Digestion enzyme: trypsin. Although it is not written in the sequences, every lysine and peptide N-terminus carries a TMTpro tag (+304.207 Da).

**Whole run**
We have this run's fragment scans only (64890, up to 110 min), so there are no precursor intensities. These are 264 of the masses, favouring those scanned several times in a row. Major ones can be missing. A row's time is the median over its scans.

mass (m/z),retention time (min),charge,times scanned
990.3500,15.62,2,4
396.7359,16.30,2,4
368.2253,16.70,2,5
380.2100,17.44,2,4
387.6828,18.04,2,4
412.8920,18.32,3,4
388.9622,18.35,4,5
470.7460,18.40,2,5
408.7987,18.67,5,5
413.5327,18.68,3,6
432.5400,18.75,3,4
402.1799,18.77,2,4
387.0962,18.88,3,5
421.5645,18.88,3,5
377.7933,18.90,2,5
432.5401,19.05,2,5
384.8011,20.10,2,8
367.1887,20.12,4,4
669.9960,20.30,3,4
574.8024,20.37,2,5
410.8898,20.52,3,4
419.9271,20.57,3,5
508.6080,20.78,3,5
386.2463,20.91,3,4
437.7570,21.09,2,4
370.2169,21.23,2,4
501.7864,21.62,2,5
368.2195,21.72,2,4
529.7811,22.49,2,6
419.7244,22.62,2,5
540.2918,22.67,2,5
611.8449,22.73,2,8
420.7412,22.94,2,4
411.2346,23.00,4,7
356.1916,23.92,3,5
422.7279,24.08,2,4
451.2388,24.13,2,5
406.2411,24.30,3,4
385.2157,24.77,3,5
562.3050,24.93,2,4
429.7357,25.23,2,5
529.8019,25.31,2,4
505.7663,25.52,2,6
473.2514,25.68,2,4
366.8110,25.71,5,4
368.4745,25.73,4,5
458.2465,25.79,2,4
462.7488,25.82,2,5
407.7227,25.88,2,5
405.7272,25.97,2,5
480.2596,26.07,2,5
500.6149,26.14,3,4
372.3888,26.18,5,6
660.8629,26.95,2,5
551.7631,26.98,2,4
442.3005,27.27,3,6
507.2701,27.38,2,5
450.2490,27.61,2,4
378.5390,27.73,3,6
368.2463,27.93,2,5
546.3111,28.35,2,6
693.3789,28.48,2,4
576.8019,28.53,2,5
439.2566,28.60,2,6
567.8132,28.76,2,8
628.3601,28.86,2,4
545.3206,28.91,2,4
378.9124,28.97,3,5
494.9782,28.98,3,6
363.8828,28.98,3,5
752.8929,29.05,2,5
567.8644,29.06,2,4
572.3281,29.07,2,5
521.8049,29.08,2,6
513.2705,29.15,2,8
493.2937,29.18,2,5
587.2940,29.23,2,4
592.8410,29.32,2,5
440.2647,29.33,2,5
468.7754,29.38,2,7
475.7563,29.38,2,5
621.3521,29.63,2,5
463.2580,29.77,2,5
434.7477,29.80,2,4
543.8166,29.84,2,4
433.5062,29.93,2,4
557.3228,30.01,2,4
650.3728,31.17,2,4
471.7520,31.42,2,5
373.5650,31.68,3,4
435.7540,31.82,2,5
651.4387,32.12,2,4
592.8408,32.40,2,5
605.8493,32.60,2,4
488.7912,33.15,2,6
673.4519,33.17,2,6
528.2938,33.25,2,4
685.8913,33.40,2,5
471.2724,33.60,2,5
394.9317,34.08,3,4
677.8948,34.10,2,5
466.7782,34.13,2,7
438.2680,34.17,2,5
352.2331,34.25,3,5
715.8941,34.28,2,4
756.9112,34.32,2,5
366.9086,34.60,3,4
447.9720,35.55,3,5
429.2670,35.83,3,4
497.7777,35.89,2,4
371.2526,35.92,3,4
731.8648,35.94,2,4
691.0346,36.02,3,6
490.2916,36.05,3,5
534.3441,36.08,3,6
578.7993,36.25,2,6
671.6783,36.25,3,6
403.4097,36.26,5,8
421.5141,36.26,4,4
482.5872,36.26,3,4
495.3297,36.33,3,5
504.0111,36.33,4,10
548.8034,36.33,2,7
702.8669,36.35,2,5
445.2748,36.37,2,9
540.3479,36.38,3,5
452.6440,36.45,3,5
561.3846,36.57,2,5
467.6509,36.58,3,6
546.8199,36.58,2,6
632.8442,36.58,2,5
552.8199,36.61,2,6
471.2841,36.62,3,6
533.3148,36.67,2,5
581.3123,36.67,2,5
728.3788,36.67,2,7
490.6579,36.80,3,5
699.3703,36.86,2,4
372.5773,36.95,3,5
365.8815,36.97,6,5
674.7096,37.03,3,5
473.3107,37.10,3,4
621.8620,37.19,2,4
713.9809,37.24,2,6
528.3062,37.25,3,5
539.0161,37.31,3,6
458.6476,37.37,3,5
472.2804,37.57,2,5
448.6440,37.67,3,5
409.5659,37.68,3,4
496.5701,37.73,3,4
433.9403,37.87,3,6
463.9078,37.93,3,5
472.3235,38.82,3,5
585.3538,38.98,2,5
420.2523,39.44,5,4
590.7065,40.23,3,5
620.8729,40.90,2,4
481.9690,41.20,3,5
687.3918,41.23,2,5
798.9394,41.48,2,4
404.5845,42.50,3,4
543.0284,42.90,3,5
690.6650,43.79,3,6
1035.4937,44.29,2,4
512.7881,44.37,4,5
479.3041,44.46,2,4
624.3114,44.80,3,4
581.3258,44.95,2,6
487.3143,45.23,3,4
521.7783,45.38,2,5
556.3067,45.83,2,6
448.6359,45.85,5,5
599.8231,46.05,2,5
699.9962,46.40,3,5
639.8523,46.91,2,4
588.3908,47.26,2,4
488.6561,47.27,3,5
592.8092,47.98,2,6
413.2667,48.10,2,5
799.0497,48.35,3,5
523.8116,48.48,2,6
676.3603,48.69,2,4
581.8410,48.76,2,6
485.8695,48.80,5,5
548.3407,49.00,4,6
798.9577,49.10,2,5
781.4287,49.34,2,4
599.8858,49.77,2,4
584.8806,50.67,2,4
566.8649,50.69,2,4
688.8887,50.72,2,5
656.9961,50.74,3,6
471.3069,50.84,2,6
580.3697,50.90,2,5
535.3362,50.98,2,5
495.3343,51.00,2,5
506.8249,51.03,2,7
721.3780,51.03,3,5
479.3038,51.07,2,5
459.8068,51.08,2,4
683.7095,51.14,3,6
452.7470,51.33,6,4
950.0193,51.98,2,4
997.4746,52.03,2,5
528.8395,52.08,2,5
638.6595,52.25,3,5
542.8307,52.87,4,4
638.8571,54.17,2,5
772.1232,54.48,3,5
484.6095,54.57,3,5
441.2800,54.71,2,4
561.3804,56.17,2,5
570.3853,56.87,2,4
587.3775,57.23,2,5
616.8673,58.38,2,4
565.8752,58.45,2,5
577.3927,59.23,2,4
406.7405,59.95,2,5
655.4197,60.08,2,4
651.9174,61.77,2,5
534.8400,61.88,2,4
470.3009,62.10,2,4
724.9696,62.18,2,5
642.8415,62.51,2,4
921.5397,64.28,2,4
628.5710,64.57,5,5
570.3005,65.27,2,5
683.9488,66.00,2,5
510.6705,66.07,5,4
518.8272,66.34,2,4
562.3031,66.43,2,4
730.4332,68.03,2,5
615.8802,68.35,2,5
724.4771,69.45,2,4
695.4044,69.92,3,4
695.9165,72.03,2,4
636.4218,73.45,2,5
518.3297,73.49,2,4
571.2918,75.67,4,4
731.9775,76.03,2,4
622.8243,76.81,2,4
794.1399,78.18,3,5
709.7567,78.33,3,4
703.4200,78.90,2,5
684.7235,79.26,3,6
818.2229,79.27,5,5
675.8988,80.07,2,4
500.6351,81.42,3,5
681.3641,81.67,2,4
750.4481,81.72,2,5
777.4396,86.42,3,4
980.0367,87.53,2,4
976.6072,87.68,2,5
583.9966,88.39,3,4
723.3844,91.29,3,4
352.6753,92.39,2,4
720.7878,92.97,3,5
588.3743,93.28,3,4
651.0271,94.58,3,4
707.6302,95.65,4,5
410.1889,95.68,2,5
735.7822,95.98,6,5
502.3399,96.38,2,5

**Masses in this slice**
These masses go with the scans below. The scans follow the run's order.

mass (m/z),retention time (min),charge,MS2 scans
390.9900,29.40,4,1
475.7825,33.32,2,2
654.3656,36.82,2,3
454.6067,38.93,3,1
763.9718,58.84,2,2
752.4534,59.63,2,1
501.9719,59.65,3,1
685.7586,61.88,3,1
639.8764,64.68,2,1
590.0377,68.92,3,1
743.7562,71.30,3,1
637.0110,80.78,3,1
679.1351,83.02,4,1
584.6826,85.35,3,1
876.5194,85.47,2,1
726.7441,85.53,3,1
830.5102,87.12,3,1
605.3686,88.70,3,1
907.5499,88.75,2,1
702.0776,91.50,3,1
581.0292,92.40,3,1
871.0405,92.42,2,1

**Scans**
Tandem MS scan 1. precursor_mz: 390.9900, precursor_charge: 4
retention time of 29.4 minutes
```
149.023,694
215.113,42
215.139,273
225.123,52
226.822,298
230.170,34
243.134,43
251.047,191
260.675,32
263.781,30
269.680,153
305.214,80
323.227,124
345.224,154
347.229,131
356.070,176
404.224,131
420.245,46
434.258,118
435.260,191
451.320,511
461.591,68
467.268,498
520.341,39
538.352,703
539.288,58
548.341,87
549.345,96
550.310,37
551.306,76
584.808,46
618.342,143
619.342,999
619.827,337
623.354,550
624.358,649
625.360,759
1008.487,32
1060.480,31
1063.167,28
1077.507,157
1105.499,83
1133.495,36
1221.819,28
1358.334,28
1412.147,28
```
Candidate: unassigned

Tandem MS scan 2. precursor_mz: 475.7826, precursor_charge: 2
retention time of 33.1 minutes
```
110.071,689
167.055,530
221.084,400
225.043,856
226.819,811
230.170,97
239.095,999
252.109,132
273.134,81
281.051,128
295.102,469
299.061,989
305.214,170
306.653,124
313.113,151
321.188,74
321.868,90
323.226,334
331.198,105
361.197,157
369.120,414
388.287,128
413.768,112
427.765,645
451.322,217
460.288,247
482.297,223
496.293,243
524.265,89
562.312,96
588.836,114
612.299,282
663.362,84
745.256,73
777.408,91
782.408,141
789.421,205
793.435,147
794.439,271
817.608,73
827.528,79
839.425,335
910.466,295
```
Candidate: unidentified

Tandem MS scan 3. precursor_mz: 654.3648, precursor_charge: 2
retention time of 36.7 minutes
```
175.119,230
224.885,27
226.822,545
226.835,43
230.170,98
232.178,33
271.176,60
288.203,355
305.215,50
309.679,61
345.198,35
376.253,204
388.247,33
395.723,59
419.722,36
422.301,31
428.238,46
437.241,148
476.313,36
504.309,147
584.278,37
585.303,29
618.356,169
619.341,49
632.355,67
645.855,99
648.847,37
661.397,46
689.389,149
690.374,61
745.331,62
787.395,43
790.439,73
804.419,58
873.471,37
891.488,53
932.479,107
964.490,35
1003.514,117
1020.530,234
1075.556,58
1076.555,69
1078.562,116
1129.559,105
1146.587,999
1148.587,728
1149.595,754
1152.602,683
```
Candidate: AQNATTELR - high
Peak annotations: y(1) (175.12) | y(2) (288.20) | y(5) (619.34) | y(6) (690.37) | y(7) (804.42) | y(8) (932.48) | b(1) (376.25) | b(2) (504.31) | b(3) (618.36) | b(4) (689.39) | b(5) (790.44) | b(6) (891.49) | b(7) (1020.53) | y(2)-NH3 (271.18) | y(7)-NH3 (787.40) | b(6)-H2O (873.47) | b(7)-NH3 (1003.51) | a(2) (476.31) | a(4) (661.40) | prec-NH3++ (645.86) | whole tag (305.22)

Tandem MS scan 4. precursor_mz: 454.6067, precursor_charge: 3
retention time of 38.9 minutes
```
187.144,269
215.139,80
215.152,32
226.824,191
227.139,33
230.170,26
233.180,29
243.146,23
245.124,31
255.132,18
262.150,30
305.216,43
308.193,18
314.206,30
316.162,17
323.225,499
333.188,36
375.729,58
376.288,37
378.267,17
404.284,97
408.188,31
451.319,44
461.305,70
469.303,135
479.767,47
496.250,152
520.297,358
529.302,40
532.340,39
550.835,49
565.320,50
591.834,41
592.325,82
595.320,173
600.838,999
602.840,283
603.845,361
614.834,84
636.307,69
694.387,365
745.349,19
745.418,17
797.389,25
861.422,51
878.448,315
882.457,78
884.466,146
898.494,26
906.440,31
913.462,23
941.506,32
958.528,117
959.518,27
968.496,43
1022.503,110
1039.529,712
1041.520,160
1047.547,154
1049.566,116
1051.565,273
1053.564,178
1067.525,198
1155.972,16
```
Candidate: no peptide assigned

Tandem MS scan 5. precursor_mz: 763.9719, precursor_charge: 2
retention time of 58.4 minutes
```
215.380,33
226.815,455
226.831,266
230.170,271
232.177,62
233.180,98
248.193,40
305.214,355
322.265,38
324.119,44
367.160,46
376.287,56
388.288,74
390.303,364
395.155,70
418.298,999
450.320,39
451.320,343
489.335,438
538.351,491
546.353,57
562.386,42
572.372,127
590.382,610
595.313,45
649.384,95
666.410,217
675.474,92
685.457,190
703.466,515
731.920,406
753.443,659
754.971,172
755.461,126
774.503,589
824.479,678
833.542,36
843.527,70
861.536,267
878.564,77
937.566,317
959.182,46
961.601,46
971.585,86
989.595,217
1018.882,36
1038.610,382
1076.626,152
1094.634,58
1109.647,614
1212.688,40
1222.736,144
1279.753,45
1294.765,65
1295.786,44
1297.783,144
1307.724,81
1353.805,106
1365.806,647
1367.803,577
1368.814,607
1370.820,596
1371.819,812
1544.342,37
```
Candidate: IATIASQSK - high
Peak annotations: y(1) (451.32) | y(2) (538.35) | y(3) (666.41) | y(4) (753.44) | y(5) (824.48) | y(6) (937.57) | y(7) (1038.61) | y(8) (1109.65) | b(1) (418.30) | b(2) (489.34) | b(3) (590.38) | b(4) (703.47) | b(5) (774.50) | b(6) (861.54) | b(7) (989.60) | b(8) (1076.63) | y(3)-NH3 (649.38) | b(3)-H2O (572.37) | b(4)-H2O (685.46) | b(6)-H2O (843.53) | b(7)-H2O (971.59) | a(1) (390.30) | a(3) (562.39) | a(4) (675.47) | a(6) (833.54) | a(7) (961.60) | prec-H2O++ (754.97) | prec-NH3++ (755.46) | whole tag (305.21)

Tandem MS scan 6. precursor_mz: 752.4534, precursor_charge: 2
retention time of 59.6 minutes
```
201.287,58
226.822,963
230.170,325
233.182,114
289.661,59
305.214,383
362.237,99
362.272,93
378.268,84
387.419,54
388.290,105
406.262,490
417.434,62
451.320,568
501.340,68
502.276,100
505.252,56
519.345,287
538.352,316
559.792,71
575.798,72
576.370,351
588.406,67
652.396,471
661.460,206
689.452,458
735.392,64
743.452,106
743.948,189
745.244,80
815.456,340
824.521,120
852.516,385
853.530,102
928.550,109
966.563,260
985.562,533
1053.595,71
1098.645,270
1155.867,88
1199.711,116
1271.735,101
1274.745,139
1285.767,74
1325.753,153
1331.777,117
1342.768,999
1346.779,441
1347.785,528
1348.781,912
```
Candidate: TIGLYNSK - high
Peak annotations: y(1) (451.32) | y(2) (538.35) | y(3) (652.40) | y(4) (815.46) | y(5) (928.55) | y(6) (985.56) | y(7) (1098.65) | b(1) (406.26) | b(2) (519.35) | b(3) (576.37) | b(4) (689.45) | b(5) (852.52) | b(6) (966.56) | b(7) (1053.60) | b(2)-H2O (501.34) | a(1) (378.27) | a(4) (661.46) | a(5) (824.52) | prec-H2O++ (743.45) | prec-NH3++ (743.95) | whole tag (305.21)

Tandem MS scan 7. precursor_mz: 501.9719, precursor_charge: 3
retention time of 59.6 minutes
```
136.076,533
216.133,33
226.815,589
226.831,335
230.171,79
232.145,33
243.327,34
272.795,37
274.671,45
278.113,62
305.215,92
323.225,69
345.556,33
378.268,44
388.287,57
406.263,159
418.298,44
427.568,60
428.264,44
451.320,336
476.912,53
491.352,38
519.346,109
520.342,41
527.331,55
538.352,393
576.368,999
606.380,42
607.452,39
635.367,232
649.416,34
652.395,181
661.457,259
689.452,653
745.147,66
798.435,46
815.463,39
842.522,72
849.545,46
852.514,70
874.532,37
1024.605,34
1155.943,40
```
Same neutral mass as scan 6, at another charge and at about the same time. The peaks in common include that scan's b(2), b(3), b(4), b(5), y(1), y(2), y(3) and y(4).
Candidate: TIGLYNSK - high
Peak annotations: y(1) (451.32) | y(2) (538.35) | y(3) (652.40) | y(4) (815.46) | b(1) (406.26) | b(2) (519.35) | b(3) (576.37) | b(4) (689.45) | b(5) (852.51) | y(2)-H2O (520.34) | y(3)-NH3 (635.37) | y(4)-NH3 (798.44) | a(1) (378.27) | a(2) (491.35) | a(4) (661.46) | internal YN (278.11) | imm Y (136.08) | whole tag (305.22)

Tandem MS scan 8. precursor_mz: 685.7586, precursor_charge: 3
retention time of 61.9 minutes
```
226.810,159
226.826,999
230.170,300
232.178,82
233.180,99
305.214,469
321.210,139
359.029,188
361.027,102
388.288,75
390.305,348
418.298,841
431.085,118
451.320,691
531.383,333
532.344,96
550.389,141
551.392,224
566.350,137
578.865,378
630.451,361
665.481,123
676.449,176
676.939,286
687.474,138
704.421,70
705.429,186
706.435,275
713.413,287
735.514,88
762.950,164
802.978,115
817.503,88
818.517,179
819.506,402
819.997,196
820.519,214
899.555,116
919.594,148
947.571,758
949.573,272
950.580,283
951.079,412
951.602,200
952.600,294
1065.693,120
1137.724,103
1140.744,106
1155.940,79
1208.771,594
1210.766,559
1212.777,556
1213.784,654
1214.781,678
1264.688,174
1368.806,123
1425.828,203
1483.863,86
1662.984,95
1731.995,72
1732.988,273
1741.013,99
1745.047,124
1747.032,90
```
Candidate: ILVGPDASKDK - high
Peak annotations: y(1) (451.32) | y(2) (566.35) | y(5)++ (578.87) | y(7) (1368.81) | y(8) (1425.83) | y(8)++ (713.41) | y(9)++ (762.95) | b(1) (418.30) | b(2) (531.38) | b(3) (630.45) | b(4) (687.47) | b(6) (899.56) | b(10)++ (802.98) | y(8)-H2O++ (704.42) | a(1) (390.31) | whole tag (305.21)

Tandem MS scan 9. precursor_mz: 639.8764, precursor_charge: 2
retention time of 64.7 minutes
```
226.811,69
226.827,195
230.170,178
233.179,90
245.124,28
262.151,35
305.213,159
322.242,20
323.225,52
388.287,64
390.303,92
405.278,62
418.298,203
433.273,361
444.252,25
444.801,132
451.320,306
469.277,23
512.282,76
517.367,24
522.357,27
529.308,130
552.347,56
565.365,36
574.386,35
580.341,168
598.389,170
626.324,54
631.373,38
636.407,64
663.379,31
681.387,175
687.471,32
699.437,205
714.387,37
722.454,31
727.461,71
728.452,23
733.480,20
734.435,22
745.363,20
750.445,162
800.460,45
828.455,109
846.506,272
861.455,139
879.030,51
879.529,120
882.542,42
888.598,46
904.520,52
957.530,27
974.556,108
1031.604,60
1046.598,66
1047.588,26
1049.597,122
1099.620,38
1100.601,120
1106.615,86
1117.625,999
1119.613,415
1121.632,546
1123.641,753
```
Candidate: LFANPGISR - fairly high
Peak annotations: y(2) (262.15) | y(5) (529.31) | y(7) (714.39) | y(8) (861.46) | b(1) (418.30) | b(2) (565.37) | b(3) (636.41) | b(4) (750.45) | b(6) (904.52) | y(2)-NH3 (245.12) | y(5)-NH3 (512.28) | y(6)-NH3 (626.32) | a(1) (390.30) | a(4) (722.45) | whole tag (305.21)

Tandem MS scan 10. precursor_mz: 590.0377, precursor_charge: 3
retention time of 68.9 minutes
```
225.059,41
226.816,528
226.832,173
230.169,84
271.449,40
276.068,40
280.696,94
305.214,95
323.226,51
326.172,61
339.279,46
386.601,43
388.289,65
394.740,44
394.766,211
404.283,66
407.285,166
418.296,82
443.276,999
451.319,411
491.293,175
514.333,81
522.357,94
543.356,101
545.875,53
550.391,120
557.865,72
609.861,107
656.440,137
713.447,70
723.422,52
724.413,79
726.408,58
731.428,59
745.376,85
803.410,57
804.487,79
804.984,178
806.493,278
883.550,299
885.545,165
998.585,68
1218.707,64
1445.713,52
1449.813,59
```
Candidate: VRIPN[+0.9840]GLYVK - high
Peak annotations: y(1) (451.32) | y(2) (550.39) | y(3) (713.45) | y(5) (883.55) | y(6) (998.59) | b(1) (404.28) | b(2)++ (280.70) | b(5) (885.55) | b(5)++ (443.28) | b(8) (1218.71) | b(8)++ (609.86) | b(2)-NH3 (543.36) | b(3)-NH3 (656.44) | internal IPN[+0.9840] (326.17) | whole tag (305.21)

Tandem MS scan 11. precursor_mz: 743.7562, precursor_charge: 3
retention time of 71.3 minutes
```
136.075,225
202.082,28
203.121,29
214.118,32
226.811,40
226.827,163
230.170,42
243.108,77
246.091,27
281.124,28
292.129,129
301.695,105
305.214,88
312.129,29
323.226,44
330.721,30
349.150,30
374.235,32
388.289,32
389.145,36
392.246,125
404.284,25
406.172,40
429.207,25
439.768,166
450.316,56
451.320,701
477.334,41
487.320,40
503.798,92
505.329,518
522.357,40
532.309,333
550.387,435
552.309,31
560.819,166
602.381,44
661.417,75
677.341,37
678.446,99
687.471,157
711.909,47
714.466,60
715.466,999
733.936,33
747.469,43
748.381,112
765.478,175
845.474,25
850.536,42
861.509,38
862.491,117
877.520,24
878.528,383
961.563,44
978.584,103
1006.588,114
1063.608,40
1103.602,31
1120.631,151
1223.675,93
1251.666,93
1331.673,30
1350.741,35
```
Candidate: SLPIYQGGMVNSQVK - medium; SLPLYQGGMVNSQVK - very low
The sequence fits with Ile and with Leu.
Peak annotations (top candidate): y(1) (451.32) | y(2) (550.39) | y(3) (678.45) | y(4) (765.48) | y(6) (978.58) | y(9) (1223.68) | b(1) (392.25) | b(2) (505.33) | b(3) (602.38) | b(4) (715.47) | b(5) (878.53) | b(6) (1006.59) | b(7) (1063.61) | b(8) (1120.63) | b(9) (1251.67) | b(10) (1350.74) | y(3)-NH3 (661.42) | y(4)-H2O (747.47) | y(4)-H2O++ (374.24) | y(5)-H2O (861.51) | y(5)-NH3 (862.49) | y(6)-NH3 (961.56) | b(2)-H2O (487.32) | b(8)-NH3 (1103.60) | a(2) (477.33) | a(4) (687.47) | a(5) (850.54) | internal NS (202.08) | internal VN (214.12) | internal QGG (243.11) | internal GGM (246.09) | internal YQ (292.13) | internal YQG (349.15) | internal YQGG (406.17) | internal VNSQ (429.21) | imm Y (136.08) | whole tag (305.21)

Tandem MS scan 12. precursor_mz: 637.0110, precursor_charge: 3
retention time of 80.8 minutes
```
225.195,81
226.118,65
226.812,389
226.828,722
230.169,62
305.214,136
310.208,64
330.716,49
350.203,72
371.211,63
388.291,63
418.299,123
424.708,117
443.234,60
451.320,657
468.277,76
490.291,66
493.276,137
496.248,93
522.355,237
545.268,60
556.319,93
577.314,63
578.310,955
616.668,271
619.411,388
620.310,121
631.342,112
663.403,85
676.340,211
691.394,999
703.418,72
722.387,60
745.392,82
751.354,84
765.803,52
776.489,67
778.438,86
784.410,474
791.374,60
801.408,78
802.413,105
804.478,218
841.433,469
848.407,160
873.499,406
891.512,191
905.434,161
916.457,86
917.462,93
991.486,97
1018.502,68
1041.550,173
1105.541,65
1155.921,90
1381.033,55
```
Candidate: SADLISIGPMLQGM[+15.9949]R - fairly high; SADLISIGPM[+15.9949]LQGMR - very low
The doubt is over which residue is modified.
Peak annotations (top candidate): y(5) (620.31) | y(6) (751.35) | y(7) (848.41) | y(7)++ (424.71) | y(8) (905.43) | y(9) (1018.50) | y(10) (1105.54) | b(3) (578.31) | b(4) (691.39) | b(5) (804.48) | b(6) (891.51) | y(4)-CH4SO (443.23) | y(5)-CH4SO (556.32) | y(7)-CH4SO (784.41) | y(8)-CH4SO (841.43) | y(10)-CH4SO (1041.55) | b(6)-H2O (873.50) | prec-NH3+++ (631.34) | whole tag (305.21)

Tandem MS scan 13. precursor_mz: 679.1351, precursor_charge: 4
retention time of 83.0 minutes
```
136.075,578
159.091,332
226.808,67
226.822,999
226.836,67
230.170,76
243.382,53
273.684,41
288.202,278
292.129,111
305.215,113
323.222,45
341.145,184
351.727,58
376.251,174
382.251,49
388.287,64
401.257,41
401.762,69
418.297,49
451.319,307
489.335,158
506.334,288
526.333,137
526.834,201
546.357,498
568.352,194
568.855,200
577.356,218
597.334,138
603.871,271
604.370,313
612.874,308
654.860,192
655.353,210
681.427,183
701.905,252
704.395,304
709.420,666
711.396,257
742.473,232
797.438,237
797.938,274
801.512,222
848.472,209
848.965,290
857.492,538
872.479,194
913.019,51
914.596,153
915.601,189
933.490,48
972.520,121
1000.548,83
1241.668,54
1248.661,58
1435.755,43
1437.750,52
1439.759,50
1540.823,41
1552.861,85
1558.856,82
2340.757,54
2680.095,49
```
Candidate: ALGYYQPTIEFDLRPPPK - high
Peak annotations: y(1) (451.32) | y(4) (742.47) | y(6)++ (506.33) | y(9)++ (701.91) | y(12)++ (857.49) | b(1) (376.25) | b(2) (489.34) | b(3) (546.36) | b(4) (709.42) | b(5) (872.48) | b(6) (1000.55) | y(13)-NH3++ (913.02) | a(4) (681.43) | imm Y (136.08) | whole tag (305.22)

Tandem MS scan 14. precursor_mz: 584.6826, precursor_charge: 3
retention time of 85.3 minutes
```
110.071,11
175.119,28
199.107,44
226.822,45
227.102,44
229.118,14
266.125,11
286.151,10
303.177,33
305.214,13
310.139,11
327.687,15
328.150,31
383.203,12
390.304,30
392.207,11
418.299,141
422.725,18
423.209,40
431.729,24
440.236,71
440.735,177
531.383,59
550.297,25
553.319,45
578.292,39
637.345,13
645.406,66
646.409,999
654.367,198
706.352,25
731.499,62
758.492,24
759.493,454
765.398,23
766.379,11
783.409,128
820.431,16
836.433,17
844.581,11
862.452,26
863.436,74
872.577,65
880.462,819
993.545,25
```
Candidate: ILDIIPETLHQR - high
Peak annotations: y(1) (175.12) | y(2) (303.18) | y(3) (440.24) | y(4) (553.32) | y(5) (654.37) | y(5)++ (327.69) | y(6) (783.41) | y(6)++ (392.21) | y(7) (880.46) | y(7)++ (440.74) | y(8) (993.55) | b(1) (418.30) | b(2) (531.38) | b(3) (646.41) | b(4) (759.49) | b(5) (872.58) | y(2)-NH3 (286.15) | y(3)-NH3 (423.21) | y(5)-NH3 (637.35) | y(6)-H2O (765.40) | y(6)-NH3 (766.38) | y(6)-H2O++ (383.20) | y(7)-H2O (862.45) | y(7)-NH3 (863.44) | y(7)-H2O++ (431.73) | a(1) (390.30) | a(4) (731.50) | a(5) (844.58) | internal PE-CO (199.11) | internal PE (227.10) | internal LD (229.12) | internal HQ (266.13) | internal PET-H2O (310.14) | internal PET (328.15) | internal PETLH (578.29) | internal PETLHQ (706.35) | imm H (110.07) | whole tag (305.21)

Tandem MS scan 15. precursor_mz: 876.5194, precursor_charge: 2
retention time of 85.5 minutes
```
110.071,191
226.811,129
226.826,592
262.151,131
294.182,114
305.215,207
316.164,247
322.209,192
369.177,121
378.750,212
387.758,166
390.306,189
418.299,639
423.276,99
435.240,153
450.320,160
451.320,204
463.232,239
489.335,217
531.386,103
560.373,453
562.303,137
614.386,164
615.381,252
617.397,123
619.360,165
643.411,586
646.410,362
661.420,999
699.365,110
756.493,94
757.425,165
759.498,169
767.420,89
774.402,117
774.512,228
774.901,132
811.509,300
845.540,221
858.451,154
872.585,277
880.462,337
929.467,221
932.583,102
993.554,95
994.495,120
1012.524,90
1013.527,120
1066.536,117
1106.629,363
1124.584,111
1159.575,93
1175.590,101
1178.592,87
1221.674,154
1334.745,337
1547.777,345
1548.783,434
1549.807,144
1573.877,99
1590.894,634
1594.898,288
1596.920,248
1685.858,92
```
Same neutral mass as scan 14, at another charge and at about the same time. Shared peaks include that scan's b(1), b(2), b(3), b(4), b(5), y(7) and y(8).
Candidate: ILDIIPETLHQR - fairly high
Peak annotations: y(7) (880.46) | y(8) (993.55) | y(9) (1106.63) | y(10) (1221.67) | y(11) (1334.75) | b(1) (418.30) | b(2) (531.39) | b(3) (646.41) | b(4) (759.50) | b(5) (872.59) | a(1) (390.31) | imm H (110.07) | whole tag (305.22)

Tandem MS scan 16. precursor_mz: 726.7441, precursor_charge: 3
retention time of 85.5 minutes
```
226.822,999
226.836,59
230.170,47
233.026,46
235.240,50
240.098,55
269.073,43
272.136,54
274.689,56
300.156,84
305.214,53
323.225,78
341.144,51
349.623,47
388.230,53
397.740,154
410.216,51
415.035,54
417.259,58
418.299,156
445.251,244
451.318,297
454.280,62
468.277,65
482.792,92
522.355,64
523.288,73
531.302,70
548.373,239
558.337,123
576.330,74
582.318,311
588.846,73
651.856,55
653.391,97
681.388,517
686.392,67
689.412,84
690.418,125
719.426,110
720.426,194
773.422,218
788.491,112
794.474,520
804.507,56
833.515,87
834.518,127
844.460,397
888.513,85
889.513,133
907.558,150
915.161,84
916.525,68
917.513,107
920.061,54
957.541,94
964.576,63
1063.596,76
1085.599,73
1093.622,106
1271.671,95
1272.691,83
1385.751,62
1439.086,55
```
Candidate: YNVILGEQLASQLGVNR - high
Peak annotations: y(3) (388.23) | y(4) (445.25) | y(5) (558.34) | y(6) (686.39) | y(7) (773.42) | y(8) (844.46) | y(9) (957.54) | y(10) (1085.60) | y(12) (1271.67) | b(1) (468.28) | b(2) (582.32) | b(3) (681.39) | b(4) (794.47) | b(5) (907.56) | b(6) (964.58) | b(7) (1093.62) | y(2)-NH3 (272.14) | a(3) (653.39) | internal LGE (300.16) | whole tag (305.21)

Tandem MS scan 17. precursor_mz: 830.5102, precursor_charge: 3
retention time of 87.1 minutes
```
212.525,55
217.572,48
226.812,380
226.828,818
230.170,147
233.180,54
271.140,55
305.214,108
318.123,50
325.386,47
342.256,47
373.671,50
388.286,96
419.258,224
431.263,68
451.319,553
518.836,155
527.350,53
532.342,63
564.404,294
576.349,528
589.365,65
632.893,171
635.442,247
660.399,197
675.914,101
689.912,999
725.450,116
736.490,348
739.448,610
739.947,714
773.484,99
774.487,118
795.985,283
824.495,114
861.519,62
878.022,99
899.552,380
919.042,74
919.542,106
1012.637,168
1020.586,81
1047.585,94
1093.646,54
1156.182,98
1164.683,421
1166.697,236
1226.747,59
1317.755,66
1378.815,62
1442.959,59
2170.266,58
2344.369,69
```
Candidate: KLADDINVLYTAIK - high
Peak annotations: y(1) (451.32) | y(2) (564.40) | y(3) (635.44) | y(4) (736.49) | y(5) (899.55) | y(6) (1012.64) | b(4)++ (518.84) | b(5)++ (576.35) | b(6)++ (632.89) | b(7) (1378.82) | b(7)++ (689.91) | b(8)++ (739.45) | b(9)++ (795.99) | b(11)-H2O++ (919.04) | whole tag (305.21) | b(8)++ M+1 (739.95) | b(11)-H2O++ M+1 (919.54)

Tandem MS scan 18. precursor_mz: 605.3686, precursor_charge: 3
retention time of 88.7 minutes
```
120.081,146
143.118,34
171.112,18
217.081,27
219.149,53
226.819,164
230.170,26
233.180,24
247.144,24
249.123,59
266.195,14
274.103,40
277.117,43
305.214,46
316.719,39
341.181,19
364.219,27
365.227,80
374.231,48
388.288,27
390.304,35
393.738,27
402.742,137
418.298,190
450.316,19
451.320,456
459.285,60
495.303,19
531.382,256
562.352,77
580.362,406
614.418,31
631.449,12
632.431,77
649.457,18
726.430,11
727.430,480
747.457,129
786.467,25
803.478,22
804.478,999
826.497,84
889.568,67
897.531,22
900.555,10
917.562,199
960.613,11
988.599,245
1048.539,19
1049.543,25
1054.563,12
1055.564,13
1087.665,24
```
Candidate: LITDGLAVFEK - high
Peak annotations: y(1) (451.32) | y(2) (580.36) | y(3) (727.43) | y(3)++ (364.22) | y(4) (826.50) | y(5) (897.53) | b(1) (418.30) | b(2) (531.38) | b(3) (632.43) | b(4) (747.46) | b(5) (804.48) | b(6) (917.56) | b(7) (988.60) | b(8) (1087.67) | y(2)-H2O (562.35) | b(3)-H2O (614.42) | b(5)-H2O (786.47) | a(1) (390.30) | a(6) (889.57) | internal GL-CO (143.12) | internal GL (171.11) | internal TD (217.08) | internal VF-CO (219.15) | internal VF (247.14) | internal FE-CO (249.12) | internal TDG (274.10) | internal FE (277.12) | imm F (120.08) | whole tag (305.21)

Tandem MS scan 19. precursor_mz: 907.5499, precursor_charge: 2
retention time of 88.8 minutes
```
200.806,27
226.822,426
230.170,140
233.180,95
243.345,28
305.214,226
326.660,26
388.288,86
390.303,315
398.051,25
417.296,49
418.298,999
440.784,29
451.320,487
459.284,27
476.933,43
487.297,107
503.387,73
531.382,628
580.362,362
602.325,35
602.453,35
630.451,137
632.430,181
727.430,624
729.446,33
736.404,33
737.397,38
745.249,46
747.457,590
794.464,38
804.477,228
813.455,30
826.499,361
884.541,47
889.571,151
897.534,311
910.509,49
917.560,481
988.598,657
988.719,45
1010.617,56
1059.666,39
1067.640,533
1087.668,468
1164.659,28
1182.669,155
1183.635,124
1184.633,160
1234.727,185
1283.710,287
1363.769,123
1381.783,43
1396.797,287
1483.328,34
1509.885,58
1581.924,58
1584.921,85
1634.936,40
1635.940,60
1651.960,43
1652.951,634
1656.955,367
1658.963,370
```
The same neutral mass as scan 18, at another charge and at about the same time. Recurring here: scan 18's b(6), b(7), b(8), y(1), y(2), y(3), y(4) and y(5).
Candidate: LITDGLAVFEK - high
Peak annotations: y(1) (451.32) | y(2) (580.36) | y(3) (727.43) | y(4) (826.50) | y(5) (897.53) | y(6) (1010.62) | y(7) (1067.64) | y(8) (1182.67) | y(9) (1283.71) | y(10) (1396.80) | b(1) (418.30) | b(2) (531.38) | b(3) (632.43) | b(4) (747.46) | b(5) (804.48) | b(6) (917.56) | b(7) (988.60) | b(8) (1087.67) | b(9) (1234.73) | b(10) (1363.77) | y(8)-H2O (1164.66) | b(4)-H2O (729.45) | a(1) (390.30) | a(2) (503.39) | a(6) (889.57) | a(8) (1059.67) | whole tag (305.21)

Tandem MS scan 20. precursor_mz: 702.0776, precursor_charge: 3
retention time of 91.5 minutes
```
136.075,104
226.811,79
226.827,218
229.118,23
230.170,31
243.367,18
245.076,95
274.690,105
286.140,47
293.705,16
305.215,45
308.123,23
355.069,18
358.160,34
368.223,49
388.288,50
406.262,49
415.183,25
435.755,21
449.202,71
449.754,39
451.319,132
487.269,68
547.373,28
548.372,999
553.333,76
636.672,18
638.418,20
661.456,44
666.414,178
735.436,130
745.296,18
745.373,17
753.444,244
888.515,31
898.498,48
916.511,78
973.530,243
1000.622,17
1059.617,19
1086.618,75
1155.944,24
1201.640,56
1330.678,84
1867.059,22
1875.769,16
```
Candidate: TFLSYGLDELIPK - high
Peak annotations: y(1) (451.32) | y(2) (548.37) | y(2)++ (274.69) | y(3) (661.46) | b(1) (406.26) | b(2) (553.33) | b(3) (666.41) | b(4) (753.44) | b(5) (916.51) | b(6) (973.53) | b(7) (1086.62) | b(8) (1201.64) | b(9) (1330.68) | b(4)-H2O (735.44) | b(5)-H2O (898.50) | a(3) (638.42) | a(5) (888.52) | internal LD (229.12) | internal DE (245.08) | internal GLD (286.14) | internal SYG (308.12) | internal LDE (358.16) | internal GLDE (415.18) | internal YGLD (449.20) | imm Y (136.08) | whole tag (305.22)

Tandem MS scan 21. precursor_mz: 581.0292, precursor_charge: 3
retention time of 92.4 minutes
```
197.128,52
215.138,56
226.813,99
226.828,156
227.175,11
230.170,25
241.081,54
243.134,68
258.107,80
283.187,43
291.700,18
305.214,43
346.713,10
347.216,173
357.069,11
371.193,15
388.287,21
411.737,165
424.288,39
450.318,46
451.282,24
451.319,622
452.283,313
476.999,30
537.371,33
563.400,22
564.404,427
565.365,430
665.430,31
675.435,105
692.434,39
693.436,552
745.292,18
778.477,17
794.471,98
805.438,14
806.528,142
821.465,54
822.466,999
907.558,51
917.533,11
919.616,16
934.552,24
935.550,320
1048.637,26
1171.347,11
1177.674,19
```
Candidate: FIQELIELK - high
Peak annotations: y(1) (451.32) | y(2) (564.40) | y(4) (806.53) | y(5) (919.62) | b(1) (452.28) | b(2) (565.37) | b(4) (822.47) | b(5) (935.55) | b(6) (1048.64) | b(7) (1177.67) | y(3)-H2O (675.44) | b(4)-NH3 (805.44) | b(5)-H2O (917.53) | a(1) (424.29) | a(2) (537.37) | a(3) (665.43) | a(4) (794.47) | a(5) (907.56) | internal EL-CO (215.14) | internal LI (227.18) | internal EL (243.13) | internal QE (258.11) | internal IQE (371.19) | whole tag (305.21)

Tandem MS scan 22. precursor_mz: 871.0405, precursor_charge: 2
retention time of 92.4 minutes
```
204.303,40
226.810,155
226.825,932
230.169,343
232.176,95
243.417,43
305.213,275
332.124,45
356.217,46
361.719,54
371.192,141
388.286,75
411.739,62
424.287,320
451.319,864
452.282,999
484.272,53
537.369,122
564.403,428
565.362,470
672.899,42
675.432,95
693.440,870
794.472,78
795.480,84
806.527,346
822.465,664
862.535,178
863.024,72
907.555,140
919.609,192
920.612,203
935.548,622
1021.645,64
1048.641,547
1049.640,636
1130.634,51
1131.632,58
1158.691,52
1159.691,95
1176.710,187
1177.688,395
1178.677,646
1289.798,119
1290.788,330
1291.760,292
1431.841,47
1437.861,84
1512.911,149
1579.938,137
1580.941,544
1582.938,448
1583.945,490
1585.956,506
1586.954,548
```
The same neutral mass as scan 21, in a different charge state and at about the same time. Recurring here: that scan's b(4), b(5), b(6), b(7), y(1), y(2), y(4) and y(5).
Candidate: FIQELIELK - high
Peak annotations: y(1) (451.32) | y(2) (564.40) | y(3) (693.44) | y(4) (806.53) | y(5) (919.61) | y(7) (1176.71) | y(8) (1289.80) | b(1) (452.28) | b(2) (565.36) | b(4) (822.47) | b(5) (935.55) | b(6) (1048.64) | b(7) (1177.69) | y(3)-H2O (675.43) | y(7)-H2O (1158.69) | a(1) (424.29) | a(2) (537.37) | a(4) (794.47) | a(5) (907.56) | prec-NH3++ (862.54) | internal ELI (356.22) | internal IQE (371.19) | internal IQEL (484.27) | whole tag (305.21) | y(5) M+1 (920.61) | b(6) M+1 (1049.64)

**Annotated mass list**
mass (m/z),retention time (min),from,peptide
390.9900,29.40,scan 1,no label
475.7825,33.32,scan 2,no label
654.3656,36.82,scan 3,AQNATTELR
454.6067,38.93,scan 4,no label
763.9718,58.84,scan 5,IATIASQSK
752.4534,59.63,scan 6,TIGLYNSK
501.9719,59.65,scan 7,TIGLYNSK
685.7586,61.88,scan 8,ILVGPDASKDK
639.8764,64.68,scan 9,LFANPGISR
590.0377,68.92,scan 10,VRIPN[+0.9840]GLYVK
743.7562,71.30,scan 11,SLPIYQGGMVNSQVK (I or L uncertain)
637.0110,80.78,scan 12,SADLISIGPMLQGM[+15.9949]R (site uncertain)
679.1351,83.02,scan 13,ALGYYQPTIEFDLRPPPK
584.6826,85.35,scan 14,ILDIIPETLHQR
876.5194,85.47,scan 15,ILDIIPETLHQR
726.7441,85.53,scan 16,YNVILGEQLASQLGVNR
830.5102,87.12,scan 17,KLADDINVLYTAIK
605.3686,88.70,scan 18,LITDGLAVFEK
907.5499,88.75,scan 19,LITDGLAVFEK
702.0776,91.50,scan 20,TFLSYGLDELIPK
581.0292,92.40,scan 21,FIQELIELK
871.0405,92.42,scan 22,FIQELIELK